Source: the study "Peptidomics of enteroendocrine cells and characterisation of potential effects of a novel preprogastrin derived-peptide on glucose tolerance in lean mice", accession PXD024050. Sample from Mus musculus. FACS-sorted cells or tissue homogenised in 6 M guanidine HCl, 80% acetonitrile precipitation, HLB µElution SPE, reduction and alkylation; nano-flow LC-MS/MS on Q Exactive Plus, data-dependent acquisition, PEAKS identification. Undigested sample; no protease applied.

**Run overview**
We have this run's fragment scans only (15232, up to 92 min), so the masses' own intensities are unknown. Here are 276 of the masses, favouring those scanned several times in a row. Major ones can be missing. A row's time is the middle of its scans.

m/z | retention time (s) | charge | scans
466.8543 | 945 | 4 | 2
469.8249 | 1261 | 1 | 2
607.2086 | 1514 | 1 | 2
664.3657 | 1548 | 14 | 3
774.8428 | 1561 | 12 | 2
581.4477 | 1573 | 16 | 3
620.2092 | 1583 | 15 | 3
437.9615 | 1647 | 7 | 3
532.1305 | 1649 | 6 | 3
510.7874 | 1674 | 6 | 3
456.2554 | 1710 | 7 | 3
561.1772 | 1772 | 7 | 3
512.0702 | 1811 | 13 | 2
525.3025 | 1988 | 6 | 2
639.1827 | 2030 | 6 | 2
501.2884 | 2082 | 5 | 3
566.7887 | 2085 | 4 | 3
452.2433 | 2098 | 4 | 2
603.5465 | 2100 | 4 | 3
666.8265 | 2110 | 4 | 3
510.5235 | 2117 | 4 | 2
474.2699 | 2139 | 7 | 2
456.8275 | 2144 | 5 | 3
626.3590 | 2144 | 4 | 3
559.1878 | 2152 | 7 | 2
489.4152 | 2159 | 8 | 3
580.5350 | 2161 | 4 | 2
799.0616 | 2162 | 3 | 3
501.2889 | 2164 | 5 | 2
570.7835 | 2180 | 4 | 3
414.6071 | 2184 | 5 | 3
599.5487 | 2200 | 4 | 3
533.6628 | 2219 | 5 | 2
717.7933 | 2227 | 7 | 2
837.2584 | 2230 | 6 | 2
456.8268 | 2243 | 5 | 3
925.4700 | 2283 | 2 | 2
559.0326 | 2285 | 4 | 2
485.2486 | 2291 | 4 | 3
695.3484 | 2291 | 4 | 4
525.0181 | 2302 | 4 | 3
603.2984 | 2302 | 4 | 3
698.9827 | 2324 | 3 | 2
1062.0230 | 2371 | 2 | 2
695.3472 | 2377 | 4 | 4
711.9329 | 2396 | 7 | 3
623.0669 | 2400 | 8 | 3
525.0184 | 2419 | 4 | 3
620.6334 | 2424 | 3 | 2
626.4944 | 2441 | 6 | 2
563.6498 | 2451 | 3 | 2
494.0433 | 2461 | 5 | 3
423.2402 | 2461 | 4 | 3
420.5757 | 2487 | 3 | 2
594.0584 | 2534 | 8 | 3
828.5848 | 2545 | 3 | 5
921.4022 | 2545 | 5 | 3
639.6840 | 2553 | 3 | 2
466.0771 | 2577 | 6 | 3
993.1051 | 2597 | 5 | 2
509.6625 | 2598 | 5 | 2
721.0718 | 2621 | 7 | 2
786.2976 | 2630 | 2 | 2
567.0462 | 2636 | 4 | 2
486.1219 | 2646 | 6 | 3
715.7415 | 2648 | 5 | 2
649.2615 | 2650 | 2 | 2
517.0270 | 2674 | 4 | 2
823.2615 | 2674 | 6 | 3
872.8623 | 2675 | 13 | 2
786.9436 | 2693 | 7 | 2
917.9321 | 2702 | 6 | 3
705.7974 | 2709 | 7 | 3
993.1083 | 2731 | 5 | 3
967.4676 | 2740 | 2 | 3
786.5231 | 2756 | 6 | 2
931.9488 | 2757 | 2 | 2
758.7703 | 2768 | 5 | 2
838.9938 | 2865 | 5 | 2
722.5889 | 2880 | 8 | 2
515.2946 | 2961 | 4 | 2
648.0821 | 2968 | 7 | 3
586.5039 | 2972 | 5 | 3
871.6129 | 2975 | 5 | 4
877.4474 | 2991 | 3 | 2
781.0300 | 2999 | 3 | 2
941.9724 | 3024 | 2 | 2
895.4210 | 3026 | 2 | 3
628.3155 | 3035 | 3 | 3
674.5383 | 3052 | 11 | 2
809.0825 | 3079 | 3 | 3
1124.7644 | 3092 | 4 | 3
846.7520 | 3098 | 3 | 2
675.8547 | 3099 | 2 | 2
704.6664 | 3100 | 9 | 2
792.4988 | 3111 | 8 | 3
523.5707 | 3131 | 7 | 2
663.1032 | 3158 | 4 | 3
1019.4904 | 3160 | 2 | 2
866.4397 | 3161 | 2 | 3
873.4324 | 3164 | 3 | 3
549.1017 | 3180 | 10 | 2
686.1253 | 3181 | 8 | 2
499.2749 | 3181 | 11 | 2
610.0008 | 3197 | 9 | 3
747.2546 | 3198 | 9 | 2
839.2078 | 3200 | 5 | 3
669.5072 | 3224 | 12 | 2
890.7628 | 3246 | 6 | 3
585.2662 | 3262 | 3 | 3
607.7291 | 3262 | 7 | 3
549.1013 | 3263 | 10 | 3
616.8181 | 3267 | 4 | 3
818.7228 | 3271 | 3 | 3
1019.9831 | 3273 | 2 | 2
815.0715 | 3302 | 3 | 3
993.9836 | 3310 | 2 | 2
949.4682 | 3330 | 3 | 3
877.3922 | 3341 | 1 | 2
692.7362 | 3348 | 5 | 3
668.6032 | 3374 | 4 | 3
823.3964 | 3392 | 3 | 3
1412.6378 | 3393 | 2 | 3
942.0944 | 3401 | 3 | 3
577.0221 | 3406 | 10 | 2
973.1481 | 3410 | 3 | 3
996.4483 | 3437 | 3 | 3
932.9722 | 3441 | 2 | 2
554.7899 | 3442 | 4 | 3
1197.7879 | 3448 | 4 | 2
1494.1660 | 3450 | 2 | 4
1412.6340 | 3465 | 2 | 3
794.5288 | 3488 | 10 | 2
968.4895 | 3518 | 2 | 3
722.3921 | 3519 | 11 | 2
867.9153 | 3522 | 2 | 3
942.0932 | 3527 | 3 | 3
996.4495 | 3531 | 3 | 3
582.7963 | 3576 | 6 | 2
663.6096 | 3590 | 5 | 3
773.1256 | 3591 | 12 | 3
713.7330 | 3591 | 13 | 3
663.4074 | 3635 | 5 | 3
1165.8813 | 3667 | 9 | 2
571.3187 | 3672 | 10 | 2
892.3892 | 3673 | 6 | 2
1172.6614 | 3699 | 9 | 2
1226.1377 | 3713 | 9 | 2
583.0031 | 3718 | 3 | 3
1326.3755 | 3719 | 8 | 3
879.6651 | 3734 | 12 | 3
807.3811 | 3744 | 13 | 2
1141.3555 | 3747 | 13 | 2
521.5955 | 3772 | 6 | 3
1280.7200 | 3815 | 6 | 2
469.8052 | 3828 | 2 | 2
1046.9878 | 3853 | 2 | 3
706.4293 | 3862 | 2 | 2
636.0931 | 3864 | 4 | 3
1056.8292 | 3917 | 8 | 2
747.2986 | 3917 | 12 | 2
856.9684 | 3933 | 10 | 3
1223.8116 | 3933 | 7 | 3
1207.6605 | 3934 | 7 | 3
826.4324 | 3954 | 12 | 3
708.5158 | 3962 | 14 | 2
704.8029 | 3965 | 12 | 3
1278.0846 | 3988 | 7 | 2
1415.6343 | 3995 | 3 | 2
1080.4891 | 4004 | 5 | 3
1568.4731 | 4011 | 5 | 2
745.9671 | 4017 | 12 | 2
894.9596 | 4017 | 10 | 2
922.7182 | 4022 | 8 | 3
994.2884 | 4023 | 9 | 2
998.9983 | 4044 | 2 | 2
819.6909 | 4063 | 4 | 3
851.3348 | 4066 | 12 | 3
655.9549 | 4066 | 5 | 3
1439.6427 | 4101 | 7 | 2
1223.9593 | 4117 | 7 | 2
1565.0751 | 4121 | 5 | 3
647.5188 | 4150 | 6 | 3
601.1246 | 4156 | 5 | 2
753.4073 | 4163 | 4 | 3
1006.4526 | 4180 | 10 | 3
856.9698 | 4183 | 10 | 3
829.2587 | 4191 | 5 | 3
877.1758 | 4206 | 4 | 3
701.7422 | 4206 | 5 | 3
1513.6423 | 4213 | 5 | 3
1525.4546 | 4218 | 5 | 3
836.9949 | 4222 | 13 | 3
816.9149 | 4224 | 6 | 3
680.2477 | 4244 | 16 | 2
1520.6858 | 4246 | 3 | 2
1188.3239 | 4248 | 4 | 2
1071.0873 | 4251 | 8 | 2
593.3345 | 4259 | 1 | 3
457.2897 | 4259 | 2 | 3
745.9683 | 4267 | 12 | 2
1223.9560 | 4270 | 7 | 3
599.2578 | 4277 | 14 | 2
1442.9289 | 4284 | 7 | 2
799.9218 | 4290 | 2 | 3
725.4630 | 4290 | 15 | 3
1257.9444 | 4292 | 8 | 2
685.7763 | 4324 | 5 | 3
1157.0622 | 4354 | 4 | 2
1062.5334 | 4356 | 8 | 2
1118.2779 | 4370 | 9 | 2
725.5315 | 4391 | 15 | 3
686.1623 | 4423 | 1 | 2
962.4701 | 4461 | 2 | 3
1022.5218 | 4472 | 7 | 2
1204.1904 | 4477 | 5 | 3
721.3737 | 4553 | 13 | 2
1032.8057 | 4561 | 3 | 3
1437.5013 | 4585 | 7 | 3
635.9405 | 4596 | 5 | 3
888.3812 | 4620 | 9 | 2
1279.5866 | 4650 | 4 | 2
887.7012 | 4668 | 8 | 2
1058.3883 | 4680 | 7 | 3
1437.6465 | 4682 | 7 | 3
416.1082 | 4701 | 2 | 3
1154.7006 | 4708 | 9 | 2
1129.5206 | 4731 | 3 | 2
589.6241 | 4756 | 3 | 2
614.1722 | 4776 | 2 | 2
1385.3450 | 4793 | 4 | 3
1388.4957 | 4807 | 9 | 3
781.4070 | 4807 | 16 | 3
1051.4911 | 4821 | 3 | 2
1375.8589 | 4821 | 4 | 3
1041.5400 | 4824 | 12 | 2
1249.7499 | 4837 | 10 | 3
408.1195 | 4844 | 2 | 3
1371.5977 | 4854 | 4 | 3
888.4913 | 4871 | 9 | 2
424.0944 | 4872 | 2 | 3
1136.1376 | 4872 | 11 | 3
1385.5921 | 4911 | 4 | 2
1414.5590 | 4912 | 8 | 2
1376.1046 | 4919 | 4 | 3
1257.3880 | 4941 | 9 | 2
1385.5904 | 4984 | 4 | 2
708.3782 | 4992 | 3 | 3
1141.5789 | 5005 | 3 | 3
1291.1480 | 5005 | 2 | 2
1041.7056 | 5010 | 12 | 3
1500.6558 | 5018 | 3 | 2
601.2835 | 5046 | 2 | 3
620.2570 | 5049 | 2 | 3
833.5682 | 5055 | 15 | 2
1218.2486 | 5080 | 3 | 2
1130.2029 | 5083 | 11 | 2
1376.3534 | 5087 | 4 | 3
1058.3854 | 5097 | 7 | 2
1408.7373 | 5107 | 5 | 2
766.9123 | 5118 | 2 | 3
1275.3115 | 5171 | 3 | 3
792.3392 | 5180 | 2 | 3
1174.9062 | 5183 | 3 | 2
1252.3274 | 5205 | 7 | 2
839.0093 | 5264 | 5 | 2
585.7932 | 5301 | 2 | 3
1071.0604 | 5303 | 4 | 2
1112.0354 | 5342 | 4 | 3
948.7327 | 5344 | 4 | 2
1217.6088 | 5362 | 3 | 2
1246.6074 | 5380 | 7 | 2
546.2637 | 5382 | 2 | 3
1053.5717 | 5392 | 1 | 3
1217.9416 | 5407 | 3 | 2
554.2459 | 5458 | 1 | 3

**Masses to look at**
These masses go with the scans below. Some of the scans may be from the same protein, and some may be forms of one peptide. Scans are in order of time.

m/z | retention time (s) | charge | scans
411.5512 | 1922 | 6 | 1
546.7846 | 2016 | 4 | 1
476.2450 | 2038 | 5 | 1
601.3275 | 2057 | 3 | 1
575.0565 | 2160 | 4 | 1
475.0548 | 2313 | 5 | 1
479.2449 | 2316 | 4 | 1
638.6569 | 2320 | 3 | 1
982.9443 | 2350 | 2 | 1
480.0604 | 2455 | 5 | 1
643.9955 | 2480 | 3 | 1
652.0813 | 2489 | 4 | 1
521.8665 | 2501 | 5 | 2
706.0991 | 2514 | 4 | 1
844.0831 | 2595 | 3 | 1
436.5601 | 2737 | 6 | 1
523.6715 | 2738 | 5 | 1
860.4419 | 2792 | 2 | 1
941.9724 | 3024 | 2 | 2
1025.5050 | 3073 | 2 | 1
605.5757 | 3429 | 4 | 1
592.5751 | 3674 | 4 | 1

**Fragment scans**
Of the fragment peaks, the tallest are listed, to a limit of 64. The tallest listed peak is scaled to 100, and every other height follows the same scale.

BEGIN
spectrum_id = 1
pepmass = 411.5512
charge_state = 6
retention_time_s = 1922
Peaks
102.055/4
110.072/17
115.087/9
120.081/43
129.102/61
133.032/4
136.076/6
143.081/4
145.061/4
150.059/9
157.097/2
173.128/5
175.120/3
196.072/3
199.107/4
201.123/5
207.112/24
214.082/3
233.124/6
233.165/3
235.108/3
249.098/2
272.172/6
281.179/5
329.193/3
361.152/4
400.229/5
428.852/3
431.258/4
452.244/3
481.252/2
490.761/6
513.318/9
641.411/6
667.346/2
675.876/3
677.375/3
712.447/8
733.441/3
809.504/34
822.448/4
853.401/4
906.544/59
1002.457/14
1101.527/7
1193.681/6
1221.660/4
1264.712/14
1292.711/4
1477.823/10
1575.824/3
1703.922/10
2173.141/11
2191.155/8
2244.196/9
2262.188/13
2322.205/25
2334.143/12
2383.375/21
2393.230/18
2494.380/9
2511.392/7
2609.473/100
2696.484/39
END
Possible peptides:
- AATRLFSKKSC(+57.02)IVHRMNKDAM [0.90]
Source protein: Gastrokine-1 (Gkn1, Q9CR36)
Peak labels: 150.059 -> y1+ +M, 1002.457 -> y8+, 1101.527 -> y9+ +V, 2322.205 -> y19+, 2393.230 -> y20+ +A, 143.081 -> b2+ +AA, 400.229 -> b4+ +TR, 513.318 -> b5+ +L, 2244.196 -> b19+, 115.087 -> a2+, 329.193 -> internal ATR, 361.152 -> internal SC(+57.02)I, 431.258 -> internal SKKS, 110.072 -> imm. H, 120.081 -> imm. F

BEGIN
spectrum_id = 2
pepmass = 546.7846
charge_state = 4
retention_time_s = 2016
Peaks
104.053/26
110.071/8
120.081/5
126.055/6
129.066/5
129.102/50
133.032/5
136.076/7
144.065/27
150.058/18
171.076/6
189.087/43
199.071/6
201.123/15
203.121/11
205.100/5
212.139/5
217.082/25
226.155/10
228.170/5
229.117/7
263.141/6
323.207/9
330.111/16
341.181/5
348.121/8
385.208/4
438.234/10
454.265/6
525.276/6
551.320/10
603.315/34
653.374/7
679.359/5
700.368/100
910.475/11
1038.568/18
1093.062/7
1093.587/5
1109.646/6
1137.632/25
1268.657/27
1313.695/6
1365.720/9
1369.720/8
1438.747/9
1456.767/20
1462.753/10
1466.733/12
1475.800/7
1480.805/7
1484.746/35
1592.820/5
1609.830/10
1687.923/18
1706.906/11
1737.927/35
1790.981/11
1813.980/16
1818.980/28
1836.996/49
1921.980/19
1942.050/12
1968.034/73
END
Possible peptides:
- DTMVKEQKGKGPGGAPPKDLM [0.90]
Source protein: Gastrokine-1 (Gkn1, Q9CR36)
Peak labels: 150.058 -> y1+ +M, 263.141 -> y2+ +L, 603.315 -> y5+ +PKD, 700.368 -> y6+ +P, 1609.830 -> y16+, 1737.927 -> y17+ +K, 1836.996 -> y18+ +V, 1968.034 -> y19+ +M, 217.082 -> b2+ +DT, 348.121 -> b3+ +M, 1484.746 -> b15+, 1921.980 -> b19+, 1592.820 -> y16-NH3+, 1818.980 -> y18-H2O+, 199.071 -> b2-H2O+, 330.111 -> b3-H2O+, 1466.733 -> b15-H2O+, 189.087 -> a2+, 129.066 -> internal GA, 201.123 -> internal DL-CO, 226.155 -> internal PK, 228.170 -> internal VK, 229.117 -> internal DL, 323.207 -> internal PPK, 341.181 -> internal PKD, 438.234 -> internal PPKD, 454.265 -> internal PKDL, 551.320 -> internal PPKDL, 104.053 -> imm. M

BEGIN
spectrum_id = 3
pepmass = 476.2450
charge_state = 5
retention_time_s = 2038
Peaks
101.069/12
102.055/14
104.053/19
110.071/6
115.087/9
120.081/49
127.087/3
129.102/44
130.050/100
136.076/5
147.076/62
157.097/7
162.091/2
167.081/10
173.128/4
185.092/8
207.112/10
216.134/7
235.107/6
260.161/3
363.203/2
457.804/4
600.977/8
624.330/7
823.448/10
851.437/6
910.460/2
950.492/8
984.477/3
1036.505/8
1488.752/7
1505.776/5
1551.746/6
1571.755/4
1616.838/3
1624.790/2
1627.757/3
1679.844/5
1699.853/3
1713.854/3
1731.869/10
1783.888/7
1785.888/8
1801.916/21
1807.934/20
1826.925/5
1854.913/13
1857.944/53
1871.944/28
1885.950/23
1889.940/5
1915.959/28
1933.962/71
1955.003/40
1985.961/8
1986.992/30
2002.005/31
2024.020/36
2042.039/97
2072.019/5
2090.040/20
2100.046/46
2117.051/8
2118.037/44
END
Possible peptides:
- FSKKSC(+57.02)IVHRMNKDAMPSLQ [0.90]
Source protein: Gastrokine-1 (Gkn1, Q9CR36)
Peak labels: 147.076 -> y1+ +Q, 260.161 -> y2+ +L, 235.107 -> b2+ +FS, 363.203 -> b3+ +K, 851.437 -> b7+, 1488.752 -> b12+, 1616.838 -> b13+ +K, 1731.869 -> b14+ +D, 1933.962 -> b16+ +AM, 2118.037 -> b18+ +PS, 130.050 -> y1-NH3+, 1713.854 -> b14-H2O+, 1785.888 -> b15-NH3+, 1915.959 -> b16-H2O+, 2100.046 -> b18-H2O+, 207.112 -> a2+, 823.448 -> a7+, 2090.040 -> a18+, 157.097 -> internal PS-CO, 167.081 -> internal PS-H2O, 185.092 -> internal PS, 216.134 -> internal SK, 104.053 -> imm. M, 110.071 -> imm. H, 120.081 -> imm. F

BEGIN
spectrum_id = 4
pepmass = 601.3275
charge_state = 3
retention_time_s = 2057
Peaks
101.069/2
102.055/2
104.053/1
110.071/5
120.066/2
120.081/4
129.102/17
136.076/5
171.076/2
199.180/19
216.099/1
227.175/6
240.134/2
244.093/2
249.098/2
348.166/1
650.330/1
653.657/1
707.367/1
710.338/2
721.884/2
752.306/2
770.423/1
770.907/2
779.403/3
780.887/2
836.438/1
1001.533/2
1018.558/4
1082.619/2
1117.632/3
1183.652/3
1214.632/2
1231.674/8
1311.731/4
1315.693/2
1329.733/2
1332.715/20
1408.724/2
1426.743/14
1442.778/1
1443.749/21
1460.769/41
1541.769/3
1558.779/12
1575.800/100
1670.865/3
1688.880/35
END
Possible peptides:
- ILDQTNVSAAAQRRKM [0.90]
Source protein: Heterogeneous nuclear ribonucleoprotein U (Hnrnpu, Q8VEK3)
Peak labels: 1018.558 -> y9+, 1117.632 -> y10+ +V, 1231.674 -> y11+ +N, 1332.715 -> y12+ +T, 1460.769 -> y13+ +Q, 1575.800 -> y14+ +D, 1688.880 -> y15+ +L, 227.175 -> b2+ +IL, 1001.533 -> y9-NH3+, 1214.632 -> y11-NH3+, 1315.693 -> y12-NH3+, 1442.778 -> y13-H2O+, 1443.749 -> y13-NH3+, 721.884 -> y13-H2O++, 1558.779 -> y14-NH3+, 779.403 -> y14-H2O++, 1670.865 -> y15-H2O+, 836.438 -> y15-NH3++, 199.180 -> a2+, 216.099 -> internal TN, 244.093 -> internal DQ, 104.053 -> imm. M

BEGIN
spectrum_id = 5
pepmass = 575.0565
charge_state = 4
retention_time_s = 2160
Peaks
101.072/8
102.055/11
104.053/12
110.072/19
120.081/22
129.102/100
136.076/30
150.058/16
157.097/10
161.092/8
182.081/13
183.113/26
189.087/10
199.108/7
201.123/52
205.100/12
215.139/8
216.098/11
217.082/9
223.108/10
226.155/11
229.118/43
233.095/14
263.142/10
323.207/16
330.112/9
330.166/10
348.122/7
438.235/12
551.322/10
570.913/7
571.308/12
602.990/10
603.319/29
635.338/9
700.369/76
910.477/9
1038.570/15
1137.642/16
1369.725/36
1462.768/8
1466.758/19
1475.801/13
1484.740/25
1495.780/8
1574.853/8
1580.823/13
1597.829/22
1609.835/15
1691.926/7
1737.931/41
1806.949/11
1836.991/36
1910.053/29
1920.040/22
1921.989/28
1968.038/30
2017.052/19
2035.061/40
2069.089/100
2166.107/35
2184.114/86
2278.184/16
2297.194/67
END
Against scan 2, the neutral mass is about 113.09 Da heavier. The peaks in common include scan 2's y1+, y2+, y5+, y6+, y16+, y17+, y18+ and y19+. Shifted by that mass: that scan's b2+ to 330.166 (b3+ here), b15+ to 1597.829 (b16+ here), b19+ to 2035.061 (b20+ here).
Possible peptides:
- LDTMVKEQKGKGPGGAPPKDLM [0.99]
Source protein: Gastrokine-1 (Gkn1, Q9CR36)
Peak labels: 150.058 -> y1+ +M, 263.142 -> y2+ +L, 603.319 -> y5+ +PKD, 700.369 -> y6+ +P, 1609.835 -> y16+, 1737.931 -> y17+ +K, 1836.991 -> y18+ +V, 1968.038 -> y19+ +M, 2069.089 -> y20+ +T, 2184.114 -> y21+ +D, 229.118 -> b2+ +LD, 330.166 -> b3+ +T, 1597.829 -> b16+, 1920.040 -> b19+ +PPK, 2035.061 -> b20+ +D, 2166.107 -> y21-H2O+, 1580.823 -> b16-NH3+, 2017.052 -> b20-H2O+, 201.123 -> a2+, 2297.194 -> p+, 189.087 -> internal DT-CO, 205.100 -> internal TM-CO, 217.082 -> internal DT, 226.155 -> internal PK, 233.095 -> internal TM, 323.207 -> internal PPK, 330.112 -> internal DTM-H2O, 348.122 -> internal DTM, 438.235 -> internal PPKD, 551.322 -> internal PPKDL, 101.072 -> imm. Q, 102.055 -> imm. E, 104.053 -> imm. M

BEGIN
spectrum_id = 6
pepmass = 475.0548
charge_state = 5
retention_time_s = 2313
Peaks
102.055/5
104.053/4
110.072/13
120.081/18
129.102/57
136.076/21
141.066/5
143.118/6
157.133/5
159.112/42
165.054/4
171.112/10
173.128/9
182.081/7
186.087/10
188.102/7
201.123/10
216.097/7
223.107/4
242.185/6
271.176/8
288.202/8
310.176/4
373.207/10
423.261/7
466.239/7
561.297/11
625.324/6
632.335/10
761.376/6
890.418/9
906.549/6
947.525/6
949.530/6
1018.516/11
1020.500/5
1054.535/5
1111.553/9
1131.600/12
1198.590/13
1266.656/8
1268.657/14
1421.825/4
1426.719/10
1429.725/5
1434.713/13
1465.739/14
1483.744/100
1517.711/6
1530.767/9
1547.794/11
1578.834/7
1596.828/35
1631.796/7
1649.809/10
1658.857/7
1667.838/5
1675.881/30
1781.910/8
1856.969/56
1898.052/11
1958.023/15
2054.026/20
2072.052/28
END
Possible peptides:
- ISVNTPTKTYGMGKGRAADLKY [0.99]
Source protein: UDP-glucose 6-dehydrogenase (Ugdh, O70475)
Peak labels: 182.081 -> y1+ +Y, 310.176 -> y2+ +K, 423.261 -> y3+ +L, 1266.656 -> y12+, 1429.725 -> y13+ +Y, 1530.767 -> y14+ +T, 1658.857 -> y15+ +K, 1856.969 -> y17+ +PT, 1958.023 -> y18+ +T, 2072.052 -> y19+ +N, 201.123 -> b2+ +IS, 625.324 -> y12-NH3++, 2054.026 -> y19-H2O+, 173.128 -> a2+, 104.053 -> imm. M, 136.076 -> imm. Y

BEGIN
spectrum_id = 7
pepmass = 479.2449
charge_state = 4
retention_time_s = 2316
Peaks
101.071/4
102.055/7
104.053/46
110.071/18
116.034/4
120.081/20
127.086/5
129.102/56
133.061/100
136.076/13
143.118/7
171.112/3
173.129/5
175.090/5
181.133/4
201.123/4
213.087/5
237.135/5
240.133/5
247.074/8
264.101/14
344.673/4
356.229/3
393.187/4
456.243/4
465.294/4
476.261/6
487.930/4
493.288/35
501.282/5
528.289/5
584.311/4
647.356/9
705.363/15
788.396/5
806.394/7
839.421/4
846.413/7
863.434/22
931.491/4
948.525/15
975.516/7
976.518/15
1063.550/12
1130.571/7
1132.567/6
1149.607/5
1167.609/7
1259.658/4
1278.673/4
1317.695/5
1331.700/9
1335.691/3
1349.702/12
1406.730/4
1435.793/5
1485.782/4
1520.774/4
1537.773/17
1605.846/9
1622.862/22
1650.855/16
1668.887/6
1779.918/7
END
Possible peptides:
- KQVHPDTGISSKAMGIMN [0.99]
Source protein: Histone H2B type 1-C/E/G (H2bc4, Q6ZWY9) (or a close relative)
Peak labels: 133.061 -> y1+ +N, 264.101 -> y2+ +M, 356.229 -> b3+ +KQV, 493.288 -> b4+ +H, 705.363 -> b6+ +PD, 863.434 -> b8+ +TG, 976.518 -> b9+ +I, 1063.550 -> b10+ +S, 1278.673 -> b12+ +SK, 1349.702 -> b13+ +A, 1537.773 -> b15+ +MG, 1650.855 -> b16+ +I, 116.034 -> y1-NH3+, 247.074 -> y2-NH3+, 240.133 -> b2-NH3+, 120.081 -> b2-H2O++, 476.261 -> b4-NH3+, 344.673 -> b6-NH3++, 788.396 -> b7-H2O+, 846.413 -> b8-NH3+, 1132.567 -> b11-H2O+, 1331.700 -> b13-H2O+, 465.294 -> a4+, 948.525 -> a9+, 1622.862 -> a16+, 143.118 -> internal GI-CO, 171.112 -> internal GI, 173.129 -> internal IS-CO, 201.123 -> internal IS, 213.087 -> internal PD, 237.135 -> internal VH, 101.071 -> imm. Q, 104.053 -> imm. M, 110.071 -> imm. H

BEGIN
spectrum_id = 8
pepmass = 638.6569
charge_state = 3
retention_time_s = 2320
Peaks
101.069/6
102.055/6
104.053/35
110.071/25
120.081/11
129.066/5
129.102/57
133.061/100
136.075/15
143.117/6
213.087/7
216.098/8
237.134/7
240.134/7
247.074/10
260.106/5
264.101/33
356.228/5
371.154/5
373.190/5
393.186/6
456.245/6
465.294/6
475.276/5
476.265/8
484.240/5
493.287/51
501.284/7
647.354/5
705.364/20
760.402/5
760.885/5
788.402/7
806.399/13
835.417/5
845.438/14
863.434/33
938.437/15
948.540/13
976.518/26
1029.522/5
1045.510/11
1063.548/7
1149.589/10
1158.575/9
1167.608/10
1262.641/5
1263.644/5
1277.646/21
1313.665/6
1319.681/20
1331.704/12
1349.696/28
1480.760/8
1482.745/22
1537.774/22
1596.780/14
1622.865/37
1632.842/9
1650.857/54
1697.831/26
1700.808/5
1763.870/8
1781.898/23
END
Same neutral mass as scan 7, in a different charge state and at about the same time. Shared peaks include that scan's b6+, b8+, b9+, b10+, b15+, b16+, y1+ and y2+.
Possible peptides:
- KQVHPDTGISSKAMGIMN [0.99]
Source protein: Histone H2B type 1-C/E/G (H2bc4, Q6ZWY9) (or a close relative)
Peak labels: 133.061 -> y1+ +N, 264.101 -> y2+ +M, 938.437 -> y9+, 356.228 -> b3+ +KQV, 493.287 -> b4+ +H, 705.364 -> b6+ +PD, 863.434 -> b8+ +TG, 976.518 -> b9+ +I, 1063.548 -> b10+ +S, 1480.760 -> b14+, 1537.774 -> b15+ +G, 1650.857 -> b16+ +I, 1781.898 -> b17+ +M, 247.074 -> y2-NH3+, 240.134 -> b2-NH3+, 120.081 -> b2-H2O++, 475.276 -> b4-H2O+, 476.265 -> b4-NH3+, 788.402 -> b7-H2O+, 1331.704 -> b13-H2O+, 1632.842 -> b16-H2O+, 465.294 -> a4+, 1622.865 -> a16+, 213.087 -> internal PD, 237.134 -> internal VH, 260.106 -> internal AMG, 371.154 -> internal PDTG, 373.190 -> internal AMGI, 484.240 -> internal PDTGI, 104.053 -> imm. M, 110.071 -> imm. H

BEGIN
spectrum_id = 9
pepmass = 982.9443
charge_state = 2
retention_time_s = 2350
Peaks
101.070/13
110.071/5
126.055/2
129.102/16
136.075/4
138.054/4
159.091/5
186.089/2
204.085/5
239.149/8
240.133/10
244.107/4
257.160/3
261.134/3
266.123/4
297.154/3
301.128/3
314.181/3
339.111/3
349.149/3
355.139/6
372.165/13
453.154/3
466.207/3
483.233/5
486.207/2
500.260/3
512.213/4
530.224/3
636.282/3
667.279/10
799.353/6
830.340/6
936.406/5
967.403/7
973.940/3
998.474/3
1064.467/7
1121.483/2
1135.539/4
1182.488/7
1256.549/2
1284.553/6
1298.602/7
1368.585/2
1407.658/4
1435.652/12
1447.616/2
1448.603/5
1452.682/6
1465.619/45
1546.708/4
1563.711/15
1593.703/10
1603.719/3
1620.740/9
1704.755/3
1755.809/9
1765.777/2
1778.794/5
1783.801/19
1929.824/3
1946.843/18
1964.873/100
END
Possible peptides:
- WGQKPWSQHYHQGYY [0.99]
Source protein: Heterogeneous nuclear ribonucleoprotein U (Hnrnpu, Q8VEK3)
Peak labels: 530.224 -> y4+, 667.279 -> y5+ +H, 830.340 -> y6+ +Y, 967.403 -> y7+ +H, 1182.488 -> y9+ +SQ, 1368.585 -> y10+ +W, 1465.619 -> y11+ +P, 1593.703 -> y12+ +K, 1778.794 -> y14+ +GQ, 244.107 -> b2+ +WG, 372.165 -> b3+ +Q, 500.260 -> b4+ +K, 998.474 -> b8+, 1135.539 -> b9+ +H, 1298.602 -> b10+ +Y, 1435.652 -> b11+ +H, 1563.711 -> b12+ +Q, 1620.740 -> b13+ +G, 1783.801 -> b14+ +Y, 512.213 -> y4-H2O+, 1447.616 -> y11-H2O+, 1448.603 -> y11-NH3+, 1704.755 -> y13-NH3+, 355.139 -> b3-NH3+, 483.233 -> b4-NH3+, 1546.708 -> b12-NH3+, 1603.719 -> b13-NH3+, 1765.777 -> b14-H2O+, 1407.658 -> a11+, 1755.809 -> a14+, 973.940 -> p-H2O++, 1964.873 -> p+, 257.160 -> internal QK, 266.123 -> internal QH, 301.128 -> internal HY, 314.181 -> internal GQK, 349.149 -> internal QGY, 486.207 -> internal YHQG, 636.282 -> internal PWSQH, 799.353 -> internal PWSQHY, 101.070 -> imm. Q, 110.071 -> imm. H, 136.075 -> imm. Y, 159.091 -> imm. W

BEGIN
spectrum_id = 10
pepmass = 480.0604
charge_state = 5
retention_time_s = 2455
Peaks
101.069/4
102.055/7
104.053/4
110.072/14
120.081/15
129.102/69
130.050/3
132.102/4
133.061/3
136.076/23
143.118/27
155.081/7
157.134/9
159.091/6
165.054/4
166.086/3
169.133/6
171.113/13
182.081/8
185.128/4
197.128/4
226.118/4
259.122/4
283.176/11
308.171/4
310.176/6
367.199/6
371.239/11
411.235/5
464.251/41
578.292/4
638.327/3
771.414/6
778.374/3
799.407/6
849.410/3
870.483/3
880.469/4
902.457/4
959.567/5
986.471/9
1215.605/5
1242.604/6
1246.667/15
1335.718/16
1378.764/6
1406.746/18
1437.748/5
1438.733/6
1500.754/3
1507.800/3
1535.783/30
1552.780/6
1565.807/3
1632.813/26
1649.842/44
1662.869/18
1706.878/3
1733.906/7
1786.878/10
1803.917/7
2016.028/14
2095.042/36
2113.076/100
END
Possible peptides:
- IGLPGAGKTTWVTKHAAENPGKY [0.99]
Source protein: Heterogeneous nuclear ribonucleoprotein U (Hnrnpu, Q8VEK3)
Peak labels: 182.081 -> y1+ +Y, 310.176 -> y2+ +K, 367.199 -> y3+ +G, 464.251 -> y4+ +P, 578.292 -> y5+ +N, 778.374 -> y7+ +AE, 849.410 -> y8+ +A, 986.471 -> y9+ +H, 1215.605 -> y11+ +TK, 1500.754 -> y13+ +WV, 2016.028 -> y19+, 2113.076 -> y20+ +P, 171.113 -> b2+ +IG, 143.118 -> a2+, 155.081 -> internal PG, 226.118 -> internal PGA, 283.176 -> internal PGK, 411.235 -> internal PGAGK, 102.055 -> imm. E, 110.072 -> imm. H, 136.076 -> imm. Y, 159.091 -> imm. W

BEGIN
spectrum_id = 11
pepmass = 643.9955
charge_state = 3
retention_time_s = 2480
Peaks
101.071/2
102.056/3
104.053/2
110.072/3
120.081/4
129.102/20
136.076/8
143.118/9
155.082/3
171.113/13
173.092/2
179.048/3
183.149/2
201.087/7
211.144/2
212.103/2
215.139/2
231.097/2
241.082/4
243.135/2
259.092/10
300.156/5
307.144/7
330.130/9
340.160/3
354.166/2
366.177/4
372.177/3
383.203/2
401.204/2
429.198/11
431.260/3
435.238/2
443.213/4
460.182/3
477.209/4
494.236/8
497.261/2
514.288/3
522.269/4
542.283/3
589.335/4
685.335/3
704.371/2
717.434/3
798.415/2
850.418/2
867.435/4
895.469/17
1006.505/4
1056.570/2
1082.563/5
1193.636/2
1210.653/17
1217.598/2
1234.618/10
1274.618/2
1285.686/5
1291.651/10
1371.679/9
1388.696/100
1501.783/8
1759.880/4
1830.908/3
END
Possible peptides:
- VAEEIPGPNQPLYSKKC(+57.02) [0.99]
Source protein: Gastrokine-1 (Gkn1, Q9CR36)
Peak labels: 179.048 -> y1+ +C(+57.02), 307.144 -> y2+ +K, 435.238 -> y3+ +K, 522.269 -> y4+ +S, 685.335 -> y5+ +Y, 798.415 -> y6+ +L, 895.469 -> y7+ +P, 1234.618 -> y10+ +PNQ, 1291.651 -> y11+ +G, 1388.696 -> y12+ +P, 1501.783 -> y13+ +I, 1759.880 -> y15+ +EE, 1830.908 -> y16+ +A, 171.113 -> b2+ +VA, 300.156 -> b3+ +E, 429.198 -> b4+ +E, 542.283 -> b5+ +I, 1006.505 -> y8-NH3+, 1217.598 -> y10-NH3+, 1274.618 -> y11-NH3+, 1371.679 -> y12-NH3+, 143.118 -> a2+, 401.204 -> a4+, 514.288 -> a5+, 155.082 -> internal PG, 173.092 -> internal AE-CO, 183.149 -> internal IP-CO, 201.087 -> internal AE, 211.144 -> internal IP, 212.103 -> internal PN, 215.139 -> internal EI-CO, 231.097 -> internal EE-CO, 241.082 -> internal EE-H2O, 243.135 -> internal EI, 259.092 -> internal EE, 330.130 -> internal AEE, 340.160 -> internal PNQ, 354.166 -> internal EEI-H2O, 366.177 -> internal PGPN, 372.177 -> internal EEI, 443.213 -> internal AEEI, 494.236 -> internal PGPNQ, 589.335 -> internal PLYSK, 717.434 -> internal PLYSKK, 101.071 -> imm. Q, 102.056 -> imm. E, 136.076 -> imm. Y

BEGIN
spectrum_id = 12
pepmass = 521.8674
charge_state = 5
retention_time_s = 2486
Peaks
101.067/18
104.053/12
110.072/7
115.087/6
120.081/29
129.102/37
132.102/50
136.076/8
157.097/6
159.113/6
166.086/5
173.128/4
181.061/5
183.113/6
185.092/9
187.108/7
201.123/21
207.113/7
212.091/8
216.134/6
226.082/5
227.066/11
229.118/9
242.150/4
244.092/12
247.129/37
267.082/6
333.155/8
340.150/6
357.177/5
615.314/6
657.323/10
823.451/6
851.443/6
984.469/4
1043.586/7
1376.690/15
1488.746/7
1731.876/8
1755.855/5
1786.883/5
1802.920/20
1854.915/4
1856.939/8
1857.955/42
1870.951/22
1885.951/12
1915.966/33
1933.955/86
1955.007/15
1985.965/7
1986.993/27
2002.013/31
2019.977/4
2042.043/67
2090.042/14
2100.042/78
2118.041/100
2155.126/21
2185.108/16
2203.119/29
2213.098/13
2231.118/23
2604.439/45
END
Compared with scan 3, the neutral mass is about 228.11 Da heavier. Recurring here: that scan's b7+, b12+, b14+, b16+ and b18+.
Possible peptides:
- FSKKSC(+57.02)IVHRMNKDAMPSLQDL [0.90]
Source protein: Gastrokine-1 (Gkn1, Q9CR36)
Peak labels: 132.102 -> y1+ +L, 247.129 -> y2+ +D, 851.443 -> b7+, 1488.746 -> b12+, 1731.876 -> b14+ +KD, 1802.920 -> b15+ +A, 1933.955 -> b16+ +M, 2118.041 -> b18+ +PS, 2231.118 -> b19+ +L, 229.118 -> y2-H2O+, 357.177 -> y3-H2O+, 2100.042 -> b18-H2O+, 2213.098 -> b19-H2O+, 207.113 -> a2+, 823.451 -> a7+, 2090.042 -> a18+, 2203.119 -> a19+, 157.097 -> internal PS-CO, 173.128 -> internal SL-CO, 183.113 -> internal SL-H2O, 185.092 -> internal PS, 201.123 -> internal SL, 216.134 -> internal SK, 242.150 -> internal LQ, 244.092 -> internal QD, 104.053 -> imm. M, 110.072 -> imm. H, 120.081 -> imm. F

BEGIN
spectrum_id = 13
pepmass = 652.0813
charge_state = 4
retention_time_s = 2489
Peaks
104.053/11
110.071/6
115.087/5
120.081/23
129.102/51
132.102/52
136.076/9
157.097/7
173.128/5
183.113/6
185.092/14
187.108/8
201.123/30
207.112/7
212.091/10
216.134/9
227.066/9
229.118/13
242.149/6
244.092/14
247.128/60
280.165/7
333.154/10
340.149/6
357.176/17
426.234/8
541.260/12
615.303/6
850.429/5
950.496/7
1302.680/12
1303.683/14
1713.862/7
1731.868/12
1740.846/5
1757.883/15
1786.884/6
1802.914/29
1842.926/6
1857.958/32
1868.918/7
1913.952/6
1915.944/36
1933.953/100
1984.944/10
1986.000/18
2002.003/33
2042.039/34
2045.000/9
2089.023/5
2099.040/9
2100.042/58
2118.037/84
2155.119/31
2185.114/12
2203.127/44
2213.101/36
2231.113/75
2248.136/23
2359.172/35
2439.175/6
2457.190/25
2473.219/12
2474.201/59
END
The same neutral mass as scan 12, at another charge and at about the same time. The peaks in common include scan 12's b14+, b15+, b16+, b18+, b19+, y1+ and y2+.
Possible peptides:
- FSKKSC(+57.02)IVHRMNKDAMPSLQDL [0.90]
Source protein: Gastrokine-1 (Gkn1, Q9CR36)
Peak labels: 132.102 -> y1+ +L, 247.128 -> y2+ +D, 1731.868 -> b14+, 1802.914 -> b15+ +A, 1933.953 -> b16+ +M, 2118.037 -> b18+ +PS, 2231.113 -> b19+ +L, 2359.172 -> b20+ +Q, 2474.201 -> b21+ +D, 229.118 -> y2-H2O+, 357.176 -> y3-H2O+, 1713.862 -> b14-H2O+, 1915.944 -> b16-H2O+, 2100.042 -> b18-H2O+, 2213.101 -> b19-H2O+, 2457.190 -> b21-NH3+, 207.112 -> a2+, 2203.127 -> a19+, 157.097 -> internal PS-CO, 173.128 -> internal SL-CO, 183.113 -> internal SL-H2O, 185.092 -> internal PS, 201.123 -> internal SL, 216.134 -> internal SK, 242.149 -> internal LQ, 244.092 -> internal QD, 426.234 -> internal PSLQ, 541.260 -> internal PSLQD, 104.053 -> imm. M, 110.071 -> imm. H, 120.081 -> imm. F

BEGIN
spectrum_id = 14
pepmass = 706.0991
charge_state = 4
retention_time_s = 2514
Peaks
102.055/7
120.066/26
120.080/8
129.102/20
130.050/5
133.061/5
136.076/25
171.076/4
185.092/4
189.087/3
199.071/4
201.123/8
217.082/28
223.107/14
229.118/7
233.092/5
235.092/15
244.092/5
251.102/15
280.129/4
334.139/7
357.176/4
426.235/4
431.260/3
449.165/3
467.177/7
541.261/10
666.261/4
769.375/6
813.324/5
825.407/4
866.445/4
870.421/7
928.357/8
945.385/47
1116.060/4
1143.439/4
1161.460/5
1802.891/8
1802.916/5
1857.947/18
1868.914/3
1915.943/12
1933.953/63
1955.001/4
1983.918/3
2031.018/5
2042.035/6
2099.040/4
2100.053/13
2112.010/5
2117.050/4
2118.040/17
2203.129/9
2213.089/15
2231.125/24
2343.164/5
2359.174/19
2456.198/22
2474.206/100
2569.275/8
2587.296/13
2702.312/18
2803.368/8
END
Relative to scan 12, this peptide measures about 216.07 Da heavier. The peaks in common include scan 12's b15+, b16+, b18+ and b19+.
Possible peptides:
- FSKKSC(+57.02)IVHRMNKDAMPSLQDLDT [0.90]
Source protein: Gastrokine-1 (Gkn1, Q9CR36)
Peak labels: 120.066 -> y1+ +T, 235.092 -> y2+ +D, 866.445 -> b14++, 1802.916 -> b15+ +A, 1933.953 -> b16+ +M, 2031.018 -> b17+ +P, 2118.040 -> b18+ +S, 2231.125 -> b19+ +L, 1116.060 -> b19++, 2359.174 -> b20+ +Q, 2474.206 -> b21+ +D, 825.407 -> b21+++, 2587.296 -> b22+ +L, 2702.312 -> b23+ +D, 102.055 -> y1-H2O+, 217.082 -> y2-H2O+, 870.421 -> y8-H2O+, 1915.943 -> b16-H2O+, 2456.198 -> b21-H2O+, 2569.275 -> b22-H2O+, 2203.129 -> a19+, 185.092 -> internal PS, 201.123 -> internal SL, 229.118 -> internal DL, 244.092 -> internal QD, 357.176 -> internal LQD, 426.235 -> internal PSLQ, 431.260 -> internal SKKS, 541.261 -> internal PSLQD, 120.080 -> imm. F

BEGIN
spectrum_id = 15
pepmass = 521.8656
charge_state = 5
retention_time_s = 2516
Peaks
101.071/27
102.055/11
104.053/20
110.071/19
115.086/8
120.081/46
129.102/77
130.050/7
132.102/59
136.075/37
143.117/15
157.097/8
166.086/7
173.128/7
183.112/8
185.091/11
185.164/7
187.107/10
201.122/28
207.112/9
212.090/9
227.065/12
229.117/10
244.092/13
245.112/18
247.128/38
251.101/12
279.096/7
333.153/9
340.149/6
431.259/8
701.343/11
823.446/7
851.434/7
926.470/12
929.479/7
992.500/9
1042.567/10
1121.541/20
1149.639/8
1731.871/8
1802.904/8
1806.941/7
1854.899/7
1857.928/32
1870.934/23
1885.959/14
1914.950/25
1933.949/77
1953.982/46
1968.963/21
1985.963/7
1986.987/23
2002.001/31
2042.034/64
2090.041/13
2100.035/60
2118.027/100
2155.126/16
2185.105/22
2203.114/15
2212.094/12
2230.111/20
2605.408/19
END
Same neutral mass as scan 13, at another charge and at about the same time. Shared peaks include that scan's b14+, b15+, b16+, b18+, y1+ and y2+.
Possible peptides:
- FSKKSC(+57.02)IVHRMNKDAMPSLQDL [0.90]
Source protein: Gastrokine-1 (Gkn1, Q9CR36)
Peak labels: 132.102 -> y1+ +L, 247.128 -> y2+ +D, 851.434 -> b7+, 1731.871 -> b14+, 1802.904 -> b15+ +A, 1933.949 -> b16+ +M, 2118.027 -> b18+ +PS, 229.117 -> y2-H2O+, 2100.035 -> b18-H2O+, 207.112 -> a2+, 823.446 -> a7+, 2090.041 -> a18+, 431.259 -> internal SKKS, 101.071 -> imm. Q, 104.053 -> imm. M, 110.071 -> imm. H, 120.081 -> imm. F

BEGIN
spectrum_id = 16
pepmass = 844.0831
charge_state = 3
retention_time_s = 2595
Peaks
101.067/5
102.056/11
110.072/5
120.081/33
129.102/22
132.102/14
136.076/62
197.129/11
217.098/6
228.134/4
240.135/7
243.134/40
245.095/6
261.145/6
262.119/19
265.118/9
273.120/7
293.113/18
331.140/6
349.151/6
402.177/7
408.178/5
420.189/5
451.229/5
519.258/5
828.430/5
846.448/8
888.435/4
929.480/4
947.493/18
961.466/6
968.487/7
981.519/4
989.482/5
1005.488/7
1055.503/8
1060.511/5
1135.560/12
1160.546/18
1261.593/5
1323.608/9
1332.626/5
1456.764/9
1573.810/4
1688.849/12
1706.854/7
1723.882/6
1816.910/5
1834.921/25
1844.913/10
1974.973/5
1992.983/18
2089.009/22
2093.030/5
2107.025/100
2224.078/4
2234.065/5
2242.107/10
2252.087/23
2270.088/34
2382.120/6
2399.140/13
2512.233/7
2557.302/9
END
Possible peptides:
- FNSAVQKATPGAQRYSQTGNYEL [0.99]
Source protein: Dolichyl-diphosphooligosaccharide--protein glycosyltransferase 48 kDa subunit (Ddost, O54734)
Peak labels: 132.102 -> y1+ +L, 261.145 -> y2+ +E, 262.119 -> b2+ +FN, 349.151 -> b3+ +S, 420.189 -> b4+ +A, 519.258 -> b5+ +V, 846.448 -> b8+ +QKA, 947.493 -> b9+ +T, 1456.764 -> b14+, 1706.854 -> b16+ +YS, 1834.921 -> b17+ +Q, 968.487 -> b18++ +T, 1992.983 -> b19+ +G, 2107.025 -> b20+ +N, 2270.088 -> b21+ +Y, 1135.560 -> b21++, 2399.140 -> b22+ +E, 243.134 -> y2-H2O+, 2093.030 -> y19-H2O+, 245.095 -> b2-NH3+, 331.140 -> b3-H2O+, 402.177 -> b4-H2O+, 828.430 -> b8-H2O+, 929.480 -> b9-H2O+, 1688.849 -> b16-H2O+, 1816.910 -> b17-H2O+, 1974.973 -> b19-H2O+, 2089.009 -> b20-H2O+, 2252.087 -> b21-H2O+, 2382.120 -> b22-NH3+, 2242.107 -> a21+, 228.134 -> internal VQ, 265.118 -> internal YE-CO, 273.120 -> internal NSA, 293.113 -> internal YE, 102.056 -> imm. E, 120.081 -> imm. F, 136.076 -> imm. Y

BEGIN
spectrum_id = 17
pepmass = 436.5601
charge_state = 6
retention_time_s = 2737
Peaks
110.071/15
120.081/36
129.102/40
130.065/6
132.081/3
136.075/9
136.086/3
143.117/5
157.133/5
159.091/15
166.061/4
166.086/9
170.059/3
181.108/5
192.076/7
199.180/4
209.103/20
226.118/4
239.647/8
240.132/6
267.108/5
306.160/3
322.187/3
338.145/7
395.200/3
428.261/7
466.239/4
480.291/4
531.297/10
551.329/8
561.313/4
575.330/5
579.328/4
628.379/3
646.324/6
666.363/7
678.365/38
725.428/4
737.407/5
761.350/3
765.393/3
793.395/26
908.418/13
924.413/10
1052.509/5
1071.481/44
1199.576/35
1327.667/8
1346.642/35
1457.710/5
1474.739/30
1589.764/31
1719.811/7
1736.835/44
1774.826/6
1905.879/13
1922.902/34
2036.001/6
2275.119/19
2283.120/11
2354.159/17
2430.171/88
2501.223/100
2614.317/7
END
Possible peptides:
- LAHEKIWFDKFKYDDAERRF [0.99]
Source protein: Elongation factor 1-delta (Eef1d, P57776)
Peak labels: 166.086 -> y1+ +F, 239.647 -> y3++ +RR, 678.365 -> y5+ +AE, 793.395 -> y6+ +D, 908.418 -> y7+ +D, 1071.481 -> y8+ +Y, 1199.576 -> y9+ +K, 1346.642 -> y10+ +F, 1474.739 -> y11+ +K, 1589.764 -> y12+ +D, 1736.835 -> y13+ +F, 1922.902 -> y14+ +W, 2036.001 -> y15+ +I, 2430.171 -> y18+ +HEK, 2501.223 -> y19+ +A, 322.187 -> b3+ +LAH, 226.118 -> b4++ +E, 579.328 -> b5+ +K, 646.324 -> b15+++, 1457.710 -> y11-NH3+, 1719.811 -> y13-NH3+, 1905.879 -> y14-NH3+, 561.313 -> b5-H2O+, 2275.119 -> b18-H2O+, 157.133 -> a2+, 551.329 -> a5+, 2614.317 -> p+, 181.108 -> internal AH-CO, 209.103 -> internal AH, 267.108 -> internal HE, 338.145 -> internal AHE, 395.200 -> internal HEK, 466.239 -> internal AHEK, 575.330 -> internal KIWF, 110.071 -> imm. H, 120.081 -> imm. F, 136.075 -> imm. Y, 159.091 -> imm. W

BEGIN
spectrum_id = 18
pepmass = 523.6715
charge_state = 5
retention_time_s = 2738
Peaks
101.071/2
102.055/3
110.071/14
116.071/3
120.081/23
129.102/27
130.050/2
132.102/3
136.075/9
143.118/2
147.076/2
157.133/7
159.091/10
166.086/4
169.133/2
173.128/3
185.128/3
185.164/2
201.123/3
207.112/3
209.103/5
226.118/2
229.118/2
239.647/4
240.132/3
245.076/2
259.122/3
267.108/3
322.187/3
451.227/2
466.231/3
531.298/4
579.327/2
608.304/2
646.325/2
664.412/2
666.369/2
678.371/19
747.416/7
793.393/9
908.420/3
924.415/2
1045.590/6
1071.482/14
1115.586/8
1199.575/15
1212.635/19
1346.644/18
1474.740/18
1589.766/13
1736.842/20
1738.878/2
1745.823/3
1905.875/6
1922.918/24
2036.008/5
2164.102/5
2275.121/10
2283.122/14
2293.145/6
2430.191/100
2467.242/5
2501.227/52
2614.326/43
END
Same neutral mass as scan 17, in a different charge state and at about the same time. The peaks in common include that scan's y10+, y11+, y12+, y13+, y14+, y15+, y18+ and y19+.
Possible peptides:
- LAHEKIWFDKFKYDDAERRF [0.99]
Source protein: Elongation factor 1-delta (Eef1d, P57776)
Peak labels: 166.086 -> y1+ +F, 239.647 -> y3++ +RR, 678.371 -> y5+ +AE, 793.393 -> y6+ +D, 908.420 -> y7+ +D, 1071.482 -> y8+ +Y, 1199.575 -> y9+ +K, 1346.644 -> y10+ +F, 1474.740 -> y11+ +K, 1589.766 -> y12+ +D, 1736.842 -> y13+ +F, 1922.918 -> y14+ +W, 2036.008 -> y15+ +I, 2164.102 -> y16+ +K, 2430.191 -> y18+ +HE, 2501.227 -> y19+ +A, 185.128 -> b2+ +LA, 322.187 -> b3+ +H, 451.227 -> b4+ +E, 226.118 -> b4++, 579.327 -> b5+ +K, 646.325 -> b15+++, 2293.145 -> b18+ +AER, 1905.875 -> y14-NH3+, 2275.121 -> b18-H2O+, 157.133 -> a2+, 2614.326 -> p+, 209.103 -> internal AH, 267.108 -> internal HE, 102.055 -> imm. E, 110.071 -> imm. H, 120.081 -> imm. F, 136.075 -> imm. Y, 159.091 -> imm. W

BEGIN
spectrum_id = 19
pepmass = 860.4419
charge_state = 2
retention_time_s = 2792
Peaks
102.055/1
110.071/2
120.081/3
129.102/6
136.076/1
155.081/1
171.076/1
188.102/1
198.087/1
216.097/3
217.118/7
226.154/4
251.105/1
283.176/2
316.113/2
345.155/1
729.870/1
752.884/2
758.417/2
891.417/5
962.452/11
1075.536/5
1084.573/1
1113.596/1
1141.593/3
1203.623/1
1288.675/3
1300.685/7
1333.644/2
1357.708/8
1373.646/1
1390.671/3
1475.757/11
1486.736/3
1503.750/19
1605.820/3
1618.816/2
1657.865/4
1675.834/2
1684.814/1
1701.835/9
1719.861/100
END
Possible peptides:
- NTFGPKIAGMC(+57.02)RGIPT [0.90]
Source protein: Gastrokine-1 (Gkn1, Q9CR36)
Peak labels: 217.118 -> y2+ +PT, 891.417 -> y8+, 962.452 -> y9+ +A, 1075.536 -> y10+ +I, 1203.623 -> y11+ +K, 1300.685 -> y12+ +P, 1357.708 -> y13+ +G, 752.884 -> y14++ +F, 1605.820 -> y15+ +T, 216.097 -> b2+ +NT, 758.417 -> b7+, 1333.644 -> b12+, 1390.671 -> b13+ +G, 1503.750 -> b14+ +I, 102.055 -> y1-H2O+, 198.087 -> b2-H2O+, 345.155 -> b3-H2O+, 1373.646 -> b13-NH3+, 1486.736 -> b14-NH3+, 188.102 -> a2+, 1475.757 -> a14+, 1719.861 -> p+, 283.176 -> internal GPK, 120.081 -> imm. F

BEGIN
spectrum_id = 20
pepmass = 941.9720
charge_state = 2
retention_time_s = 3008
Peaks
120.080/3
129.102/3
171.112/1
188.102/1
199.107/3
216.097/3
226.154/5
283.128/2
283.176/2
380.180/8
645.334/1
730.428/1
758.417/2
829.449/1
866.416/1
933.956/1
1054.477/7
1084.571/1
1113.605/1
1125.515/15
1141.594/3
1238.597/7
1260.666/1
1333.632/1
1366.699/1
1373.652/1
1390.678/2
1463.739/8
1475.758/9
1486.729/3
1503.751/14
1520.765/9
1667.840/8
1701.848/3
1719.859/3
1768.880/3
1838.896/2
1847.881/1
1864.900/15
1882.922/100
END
Against scan 19, the neutral mass is about 163.06 Da heavier. Recurring here: that scan's b2+, b7+, b13+ and b14+. Moved by the same mass: that scan's y2+ to 380.180 (y3+ here), y8+ to 1054.477 (y9+ here), y9+ to 1125.515 (y10+ here), y10+ to 1238.597 (y11+ here), y11+ to 1366.699 (y12+ here).
Possible peptides:
- NTFGPKIAGMC(+57.02)RGIPTY [0.99]
Source protein: Gastrokine-1 (Gkn1, Q9CR36)
Peak labels: 283.128 -> y2+ +TY, 380.180 -> y3+ +P, 866.416 -> y7+, 1054.477 -> y9+ +GM, 1125.515 -> y10+ +A, 1238.597 -> y11+ +I, 1366.699 -> y12+ +K, 1463.739 -> y13+ +P, 1520.765 -> y14+ +G, 1667.840 -> y15+ +F, 1768.880 -> y16+ +T, 216.097 -> b2+ +NT, 645.334 -> b6+, 758.417 -> b7+ +I, 829.449 -> b8+ +A, 1390.678 -> b13+, 1503.751 -> b14+ +I, 1701.848 -> b16+ +PT, 1373.652 -> b13-NH3+, 1486.729 -> b14-NH3+, 188.102 -> a2+, 1475.758 -> a14+, 1882.922 -> p+, 171.112 -> internal GI, 199.107 -> internal PT, 226.154 -> internal PK, 283.176 -> internal GPK, 120.080 -> imm. F

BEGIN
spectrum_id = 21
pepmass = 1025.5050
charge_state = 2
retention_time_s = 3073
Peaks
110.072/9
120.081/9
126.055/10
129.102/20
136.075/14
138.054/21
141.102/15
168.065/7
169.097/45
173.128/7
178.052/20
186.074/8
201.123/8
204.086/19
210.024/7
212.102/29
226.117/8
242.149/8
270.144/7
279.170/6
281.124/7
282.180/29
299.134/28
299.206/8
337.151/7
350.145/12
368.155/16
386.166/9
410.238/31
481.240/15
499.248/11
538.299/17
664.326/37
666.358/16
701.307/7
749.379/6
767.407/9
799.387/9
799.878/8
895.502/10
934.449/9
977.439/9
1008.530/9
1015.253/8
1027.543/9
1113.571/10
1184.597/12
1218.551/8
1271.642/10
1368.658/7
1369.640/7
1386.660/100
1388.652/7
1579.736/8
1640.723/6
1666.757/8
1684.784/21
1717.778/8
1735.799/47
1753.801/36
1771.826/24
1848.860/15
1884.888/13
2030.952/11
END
Possible peptides:
- PALQGAQTKMSASDPNSSIF [0.90]
Source protein: Tryptophan--tRNA ligase, cytoplasmic (Wars1, P32921)
Peak labels: 279.170 -> y2+ +IF, 664.326 -> y6+, 169.097 -> b2+ +PA, 282.180 -> b3+ +L, 410.238 -> b4+ +Q, 538.299 -> b6+ +GA, 666.358 -> b7+ +Q, 767.407 -> b8+ +T, 895.502 -> b9+ +K, 1113.571 -> b11+ +MS, 1184.597 -> b12+ +A, 1271.642 -> b13+ +S, 1386.660 -> b14+ +D, 799.387 -> b16++ +PN, 1684.784 -> b17+ +S, 1771.826 -> b18+ +S, 1884.888 -> b19+ +I, 1008.530 -> b10-H2O+, 1368.658 -> b14-H2O+, 1369.640 -> b14-NH3+, 1579.736 -> b16-H2O+, 1666.757 -> b17-H2O+, 1753.801 -> b18-H2O+, 934.449 -> b19-NH3++, 141.102 -> a2+, 173.128 -> internal SI-CO, 201.123 -> internal SI, 212.102 -> internal PN, 242.149 -> internal LQ, 281.124 -> internal PNS-H2O, 299.134 -> internal PNS, 386.166 -> internal PNSS, 499.248 -> internal PNSSI, 120.081 -> imm. F

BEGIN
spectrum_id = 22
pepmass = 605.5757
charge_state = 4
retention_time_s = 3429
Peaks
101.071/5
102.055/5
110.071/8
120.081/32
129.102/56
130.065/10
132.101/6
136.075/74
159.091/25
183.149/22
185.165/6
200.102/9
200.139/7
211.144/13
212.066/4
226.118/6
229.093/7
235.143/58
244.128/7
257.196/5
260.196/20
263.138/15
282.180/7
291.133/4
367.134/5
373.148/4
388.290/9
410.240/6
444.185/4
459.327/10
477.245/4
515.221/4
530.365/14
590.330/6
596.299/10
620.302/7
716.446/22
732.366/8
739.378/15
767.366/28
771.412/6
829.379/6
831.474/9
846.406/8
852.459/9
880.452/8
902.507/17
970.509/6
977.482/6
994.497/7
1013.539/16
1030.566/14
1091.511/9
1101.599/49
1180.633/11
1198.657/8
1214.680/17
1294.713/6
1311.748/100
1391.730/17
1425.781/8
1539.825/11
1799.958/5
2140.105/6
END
Possible peptides:
- YVDKNFINNPLAQADWAAKKL [0.99]
Source protein: Myosin-9 (Myh9, Q8VDD5)
Peak labels: 132.101 -> y1+ +L, 260.196 -> y2+ +K, 388.290 -> y3+ +K, 459.327 -> y4+ +A, 530.365 -> y5+ +A, 716.446 -> y6+ +W, 831.474 -> y7+ +D, 902.507 -> y8+ +A, 1030.566 -> y9+ +Q, 1101.599 -> y10+ +A, 1214.680 -> y11+ +L, 1311.748 -> y12+ +P, 1425.781 -> y13+ +N, 1539.825 -> y14+ +N, 263.138 -> b2+ +YV, 620.302 -> b5+ +DKN, 767.366 -> b6+ +F, 880.452 -> b7+ +I, 994.497 -> b8+ +N, 1013.539 -> y9-NH3+, 1294.713 -> y12-NH3+, 2140.105 -> y19-NH3+, 1091.511 -> b9-NH3+, 235.143 -> a2+, 739.378 -> a6+, 852.459 -> a7+, 183.149 -> internal PL-CO, 200.102 -> internal AQ, 200.139 -> internal AK, 211.144 -> internal PL, 229.093 -> internal NN, 244.128 -> internal DK, 257.196 -> internal KK, 282.180 -> internal PLA, 373.148 -> internal ADW, 410.240 -> internal PLAQ, 444.185 -> internal ADWA, 596.299 -> internal PLAQAD, 101.071 -> imm. Q, 120.081 -> imm. F, 136.075 -> imm. Y, 159.091 -> imm. W

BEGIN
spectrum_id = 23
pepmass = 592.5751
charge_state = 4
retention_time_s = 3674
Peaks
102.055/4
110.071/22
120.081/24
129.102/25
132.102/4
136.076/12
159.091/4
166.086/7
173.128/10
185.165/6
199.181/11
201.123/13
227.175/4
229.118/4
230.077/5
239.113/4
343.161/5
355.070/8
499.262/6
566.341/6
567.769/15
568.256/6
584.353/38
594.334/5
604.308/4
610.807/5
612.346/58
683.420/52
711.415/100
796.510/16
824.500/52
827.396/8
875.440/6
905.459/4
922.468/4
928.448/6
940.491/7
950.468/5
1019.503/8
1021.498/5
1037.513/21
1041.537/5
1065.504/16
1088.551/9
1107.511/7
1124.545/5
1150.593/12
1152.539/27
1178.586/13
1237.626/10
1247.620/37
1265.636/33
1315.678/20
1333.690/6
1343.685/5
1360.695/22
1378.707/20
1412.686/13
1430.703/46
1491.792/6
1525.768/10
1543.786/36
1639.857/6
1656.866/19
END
Possible peptides:
- SGPRTLVLLDNLNVRDTHSLF [0.99]
Source protein: Dolichyl-diphosphooligosaccharide--protein glycosyltransferase 48 kDa subunit (Ddost, O54734)
Peak labels: 166.086 -> y1+ +F, 604.308 -> y5+, 875.440 -> y7+ +RD, 1088.551 -> y9+ +NV, 1315.678 -> y11+ +NL, 1430.703 -> y12+ +D, 1543.786 -> y13+ +L, 1656.866 -> y14+ +L, 499.262 -> b5+, 612.346 -> b6+ +L, 711.415 -> b7+ +V, 824.500 -> b8+ +L, 1412.686 -> y12-H2O+, 1525.768 -> y13-H2O+, 1639.857 -> y14-NH3+, 594.334 -> b6-H2O+, 584.353 -> a6+, 683.420 -> a7+, 173.128 -> internal SL-CO, 199.181 -> internal LL-CO, 201.123 -> internal SL, 227.175 -> internal LL, 229.118 -> internal LD, 230.077 -> internal DN, 239.113 -> internal TH, 343.161 -> internal LDN, 110.071 -> imm. H, 120.081 -> imm. F

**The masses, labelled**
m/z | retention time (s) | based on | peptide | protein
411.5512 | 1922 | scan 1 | AATRLFSKKSC(+57.02)IVHRMNKDAM | Gkn1
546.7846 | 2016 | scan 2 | DTMVKEQKGKGPGGAPPKDLM | Gkn1
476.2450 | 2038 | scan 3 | FSKKSC(+57.02)IVHRMNKDAMPSLQ | Gkn1
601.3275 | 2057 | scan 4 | ILDQTNVSAAAQRRKM | Hnrnpu
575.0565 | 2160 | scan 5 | LDTMVKEQKGKGPGGAPPKDLM | Gkn1
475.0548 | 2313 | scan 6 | ISVNTPTKTYGMGKGRAADLKY | Ugdh
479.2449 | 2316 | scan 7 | KQVHPDTGISSKAMGIMN | H2bc4 (or a close relative)
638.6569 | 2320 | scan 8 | KQVHPDTGISSKAMGIMN | H2bc4 (or a close relative)
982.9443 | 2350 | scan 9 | WGQKPWSQHYHQGYY | Hnrnpu
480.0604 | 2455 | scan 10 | IGLPGAGKTTWVTKHAAENPGKY | Hnrnpu
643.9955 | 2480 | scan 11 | VAEEIPGPNQPLYSKKC(+57.02) | Gkn1
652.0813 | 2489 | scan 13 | FSKKSC(+57.02)IVHRMNKDAMPSLQDL | Gkn1
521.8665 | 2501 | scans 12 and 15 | FSKKSC(+57.02)IVHRMNKDAMPSLQDL | Gkn1
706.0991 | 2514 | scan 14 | FSKKSC(+57.02)IVHRMNKDAMPSLQDLDT | Gkn1
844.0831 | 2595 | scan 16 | FNSAVQKATPGAQRYSQTGNYEL | Ddost
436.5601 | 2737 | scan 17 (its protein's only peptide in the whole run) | LAHEKIWFDKFKYDDAERRF | Eef1d (rests on one peptide)
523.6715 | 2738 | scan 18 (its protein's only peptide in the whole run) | LAHEKIWFDKFKYDDAERRF | Eef1d (rests on one peptide)
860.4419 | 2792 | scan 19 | NTFGPKIAGMC(+57.02)RGIPT | Gkn1
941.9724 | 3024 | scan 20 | NTFGPKIAGMC(+57.02)RGIPTY | Gkn1
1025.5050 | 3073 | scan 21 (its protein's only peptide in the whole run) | PALQGAQTKMSASDPNSSIF | Wars1 (rests on one peptide)
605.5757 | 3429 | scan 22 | YVDKNFINNPLAQADWAAKKL | Myh9
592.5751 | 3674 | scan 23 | SGPRTLVLLDNLNVRDTHSLF | Ddost

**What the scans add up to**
- Scans 1, 2, 3, 5, 11, 12, 13, 14, 15, 19 and 20: 9 peptides of Gastrokine-1 (Gkn1, Q9CR36). These scans cover residues 71-118 and 130-163 of its 184 residues.
- Scans 4, 9 and 10: 3 peptides of Heterogeneous nuclear ribonucleoprotein U (Hnrnpu, Q8VEK3). These scans cover residues 479-501, 554-569 and 786-800 of its 800 residues.
- Scans 16 and 23: 2 peptides of Dolichyl-diphosphooligosaccharide--protein glycosyltransferase 48 kDa subunit (Ddost, O54734). These scans cover residues 28-48 and 254-276 of its 441 residues.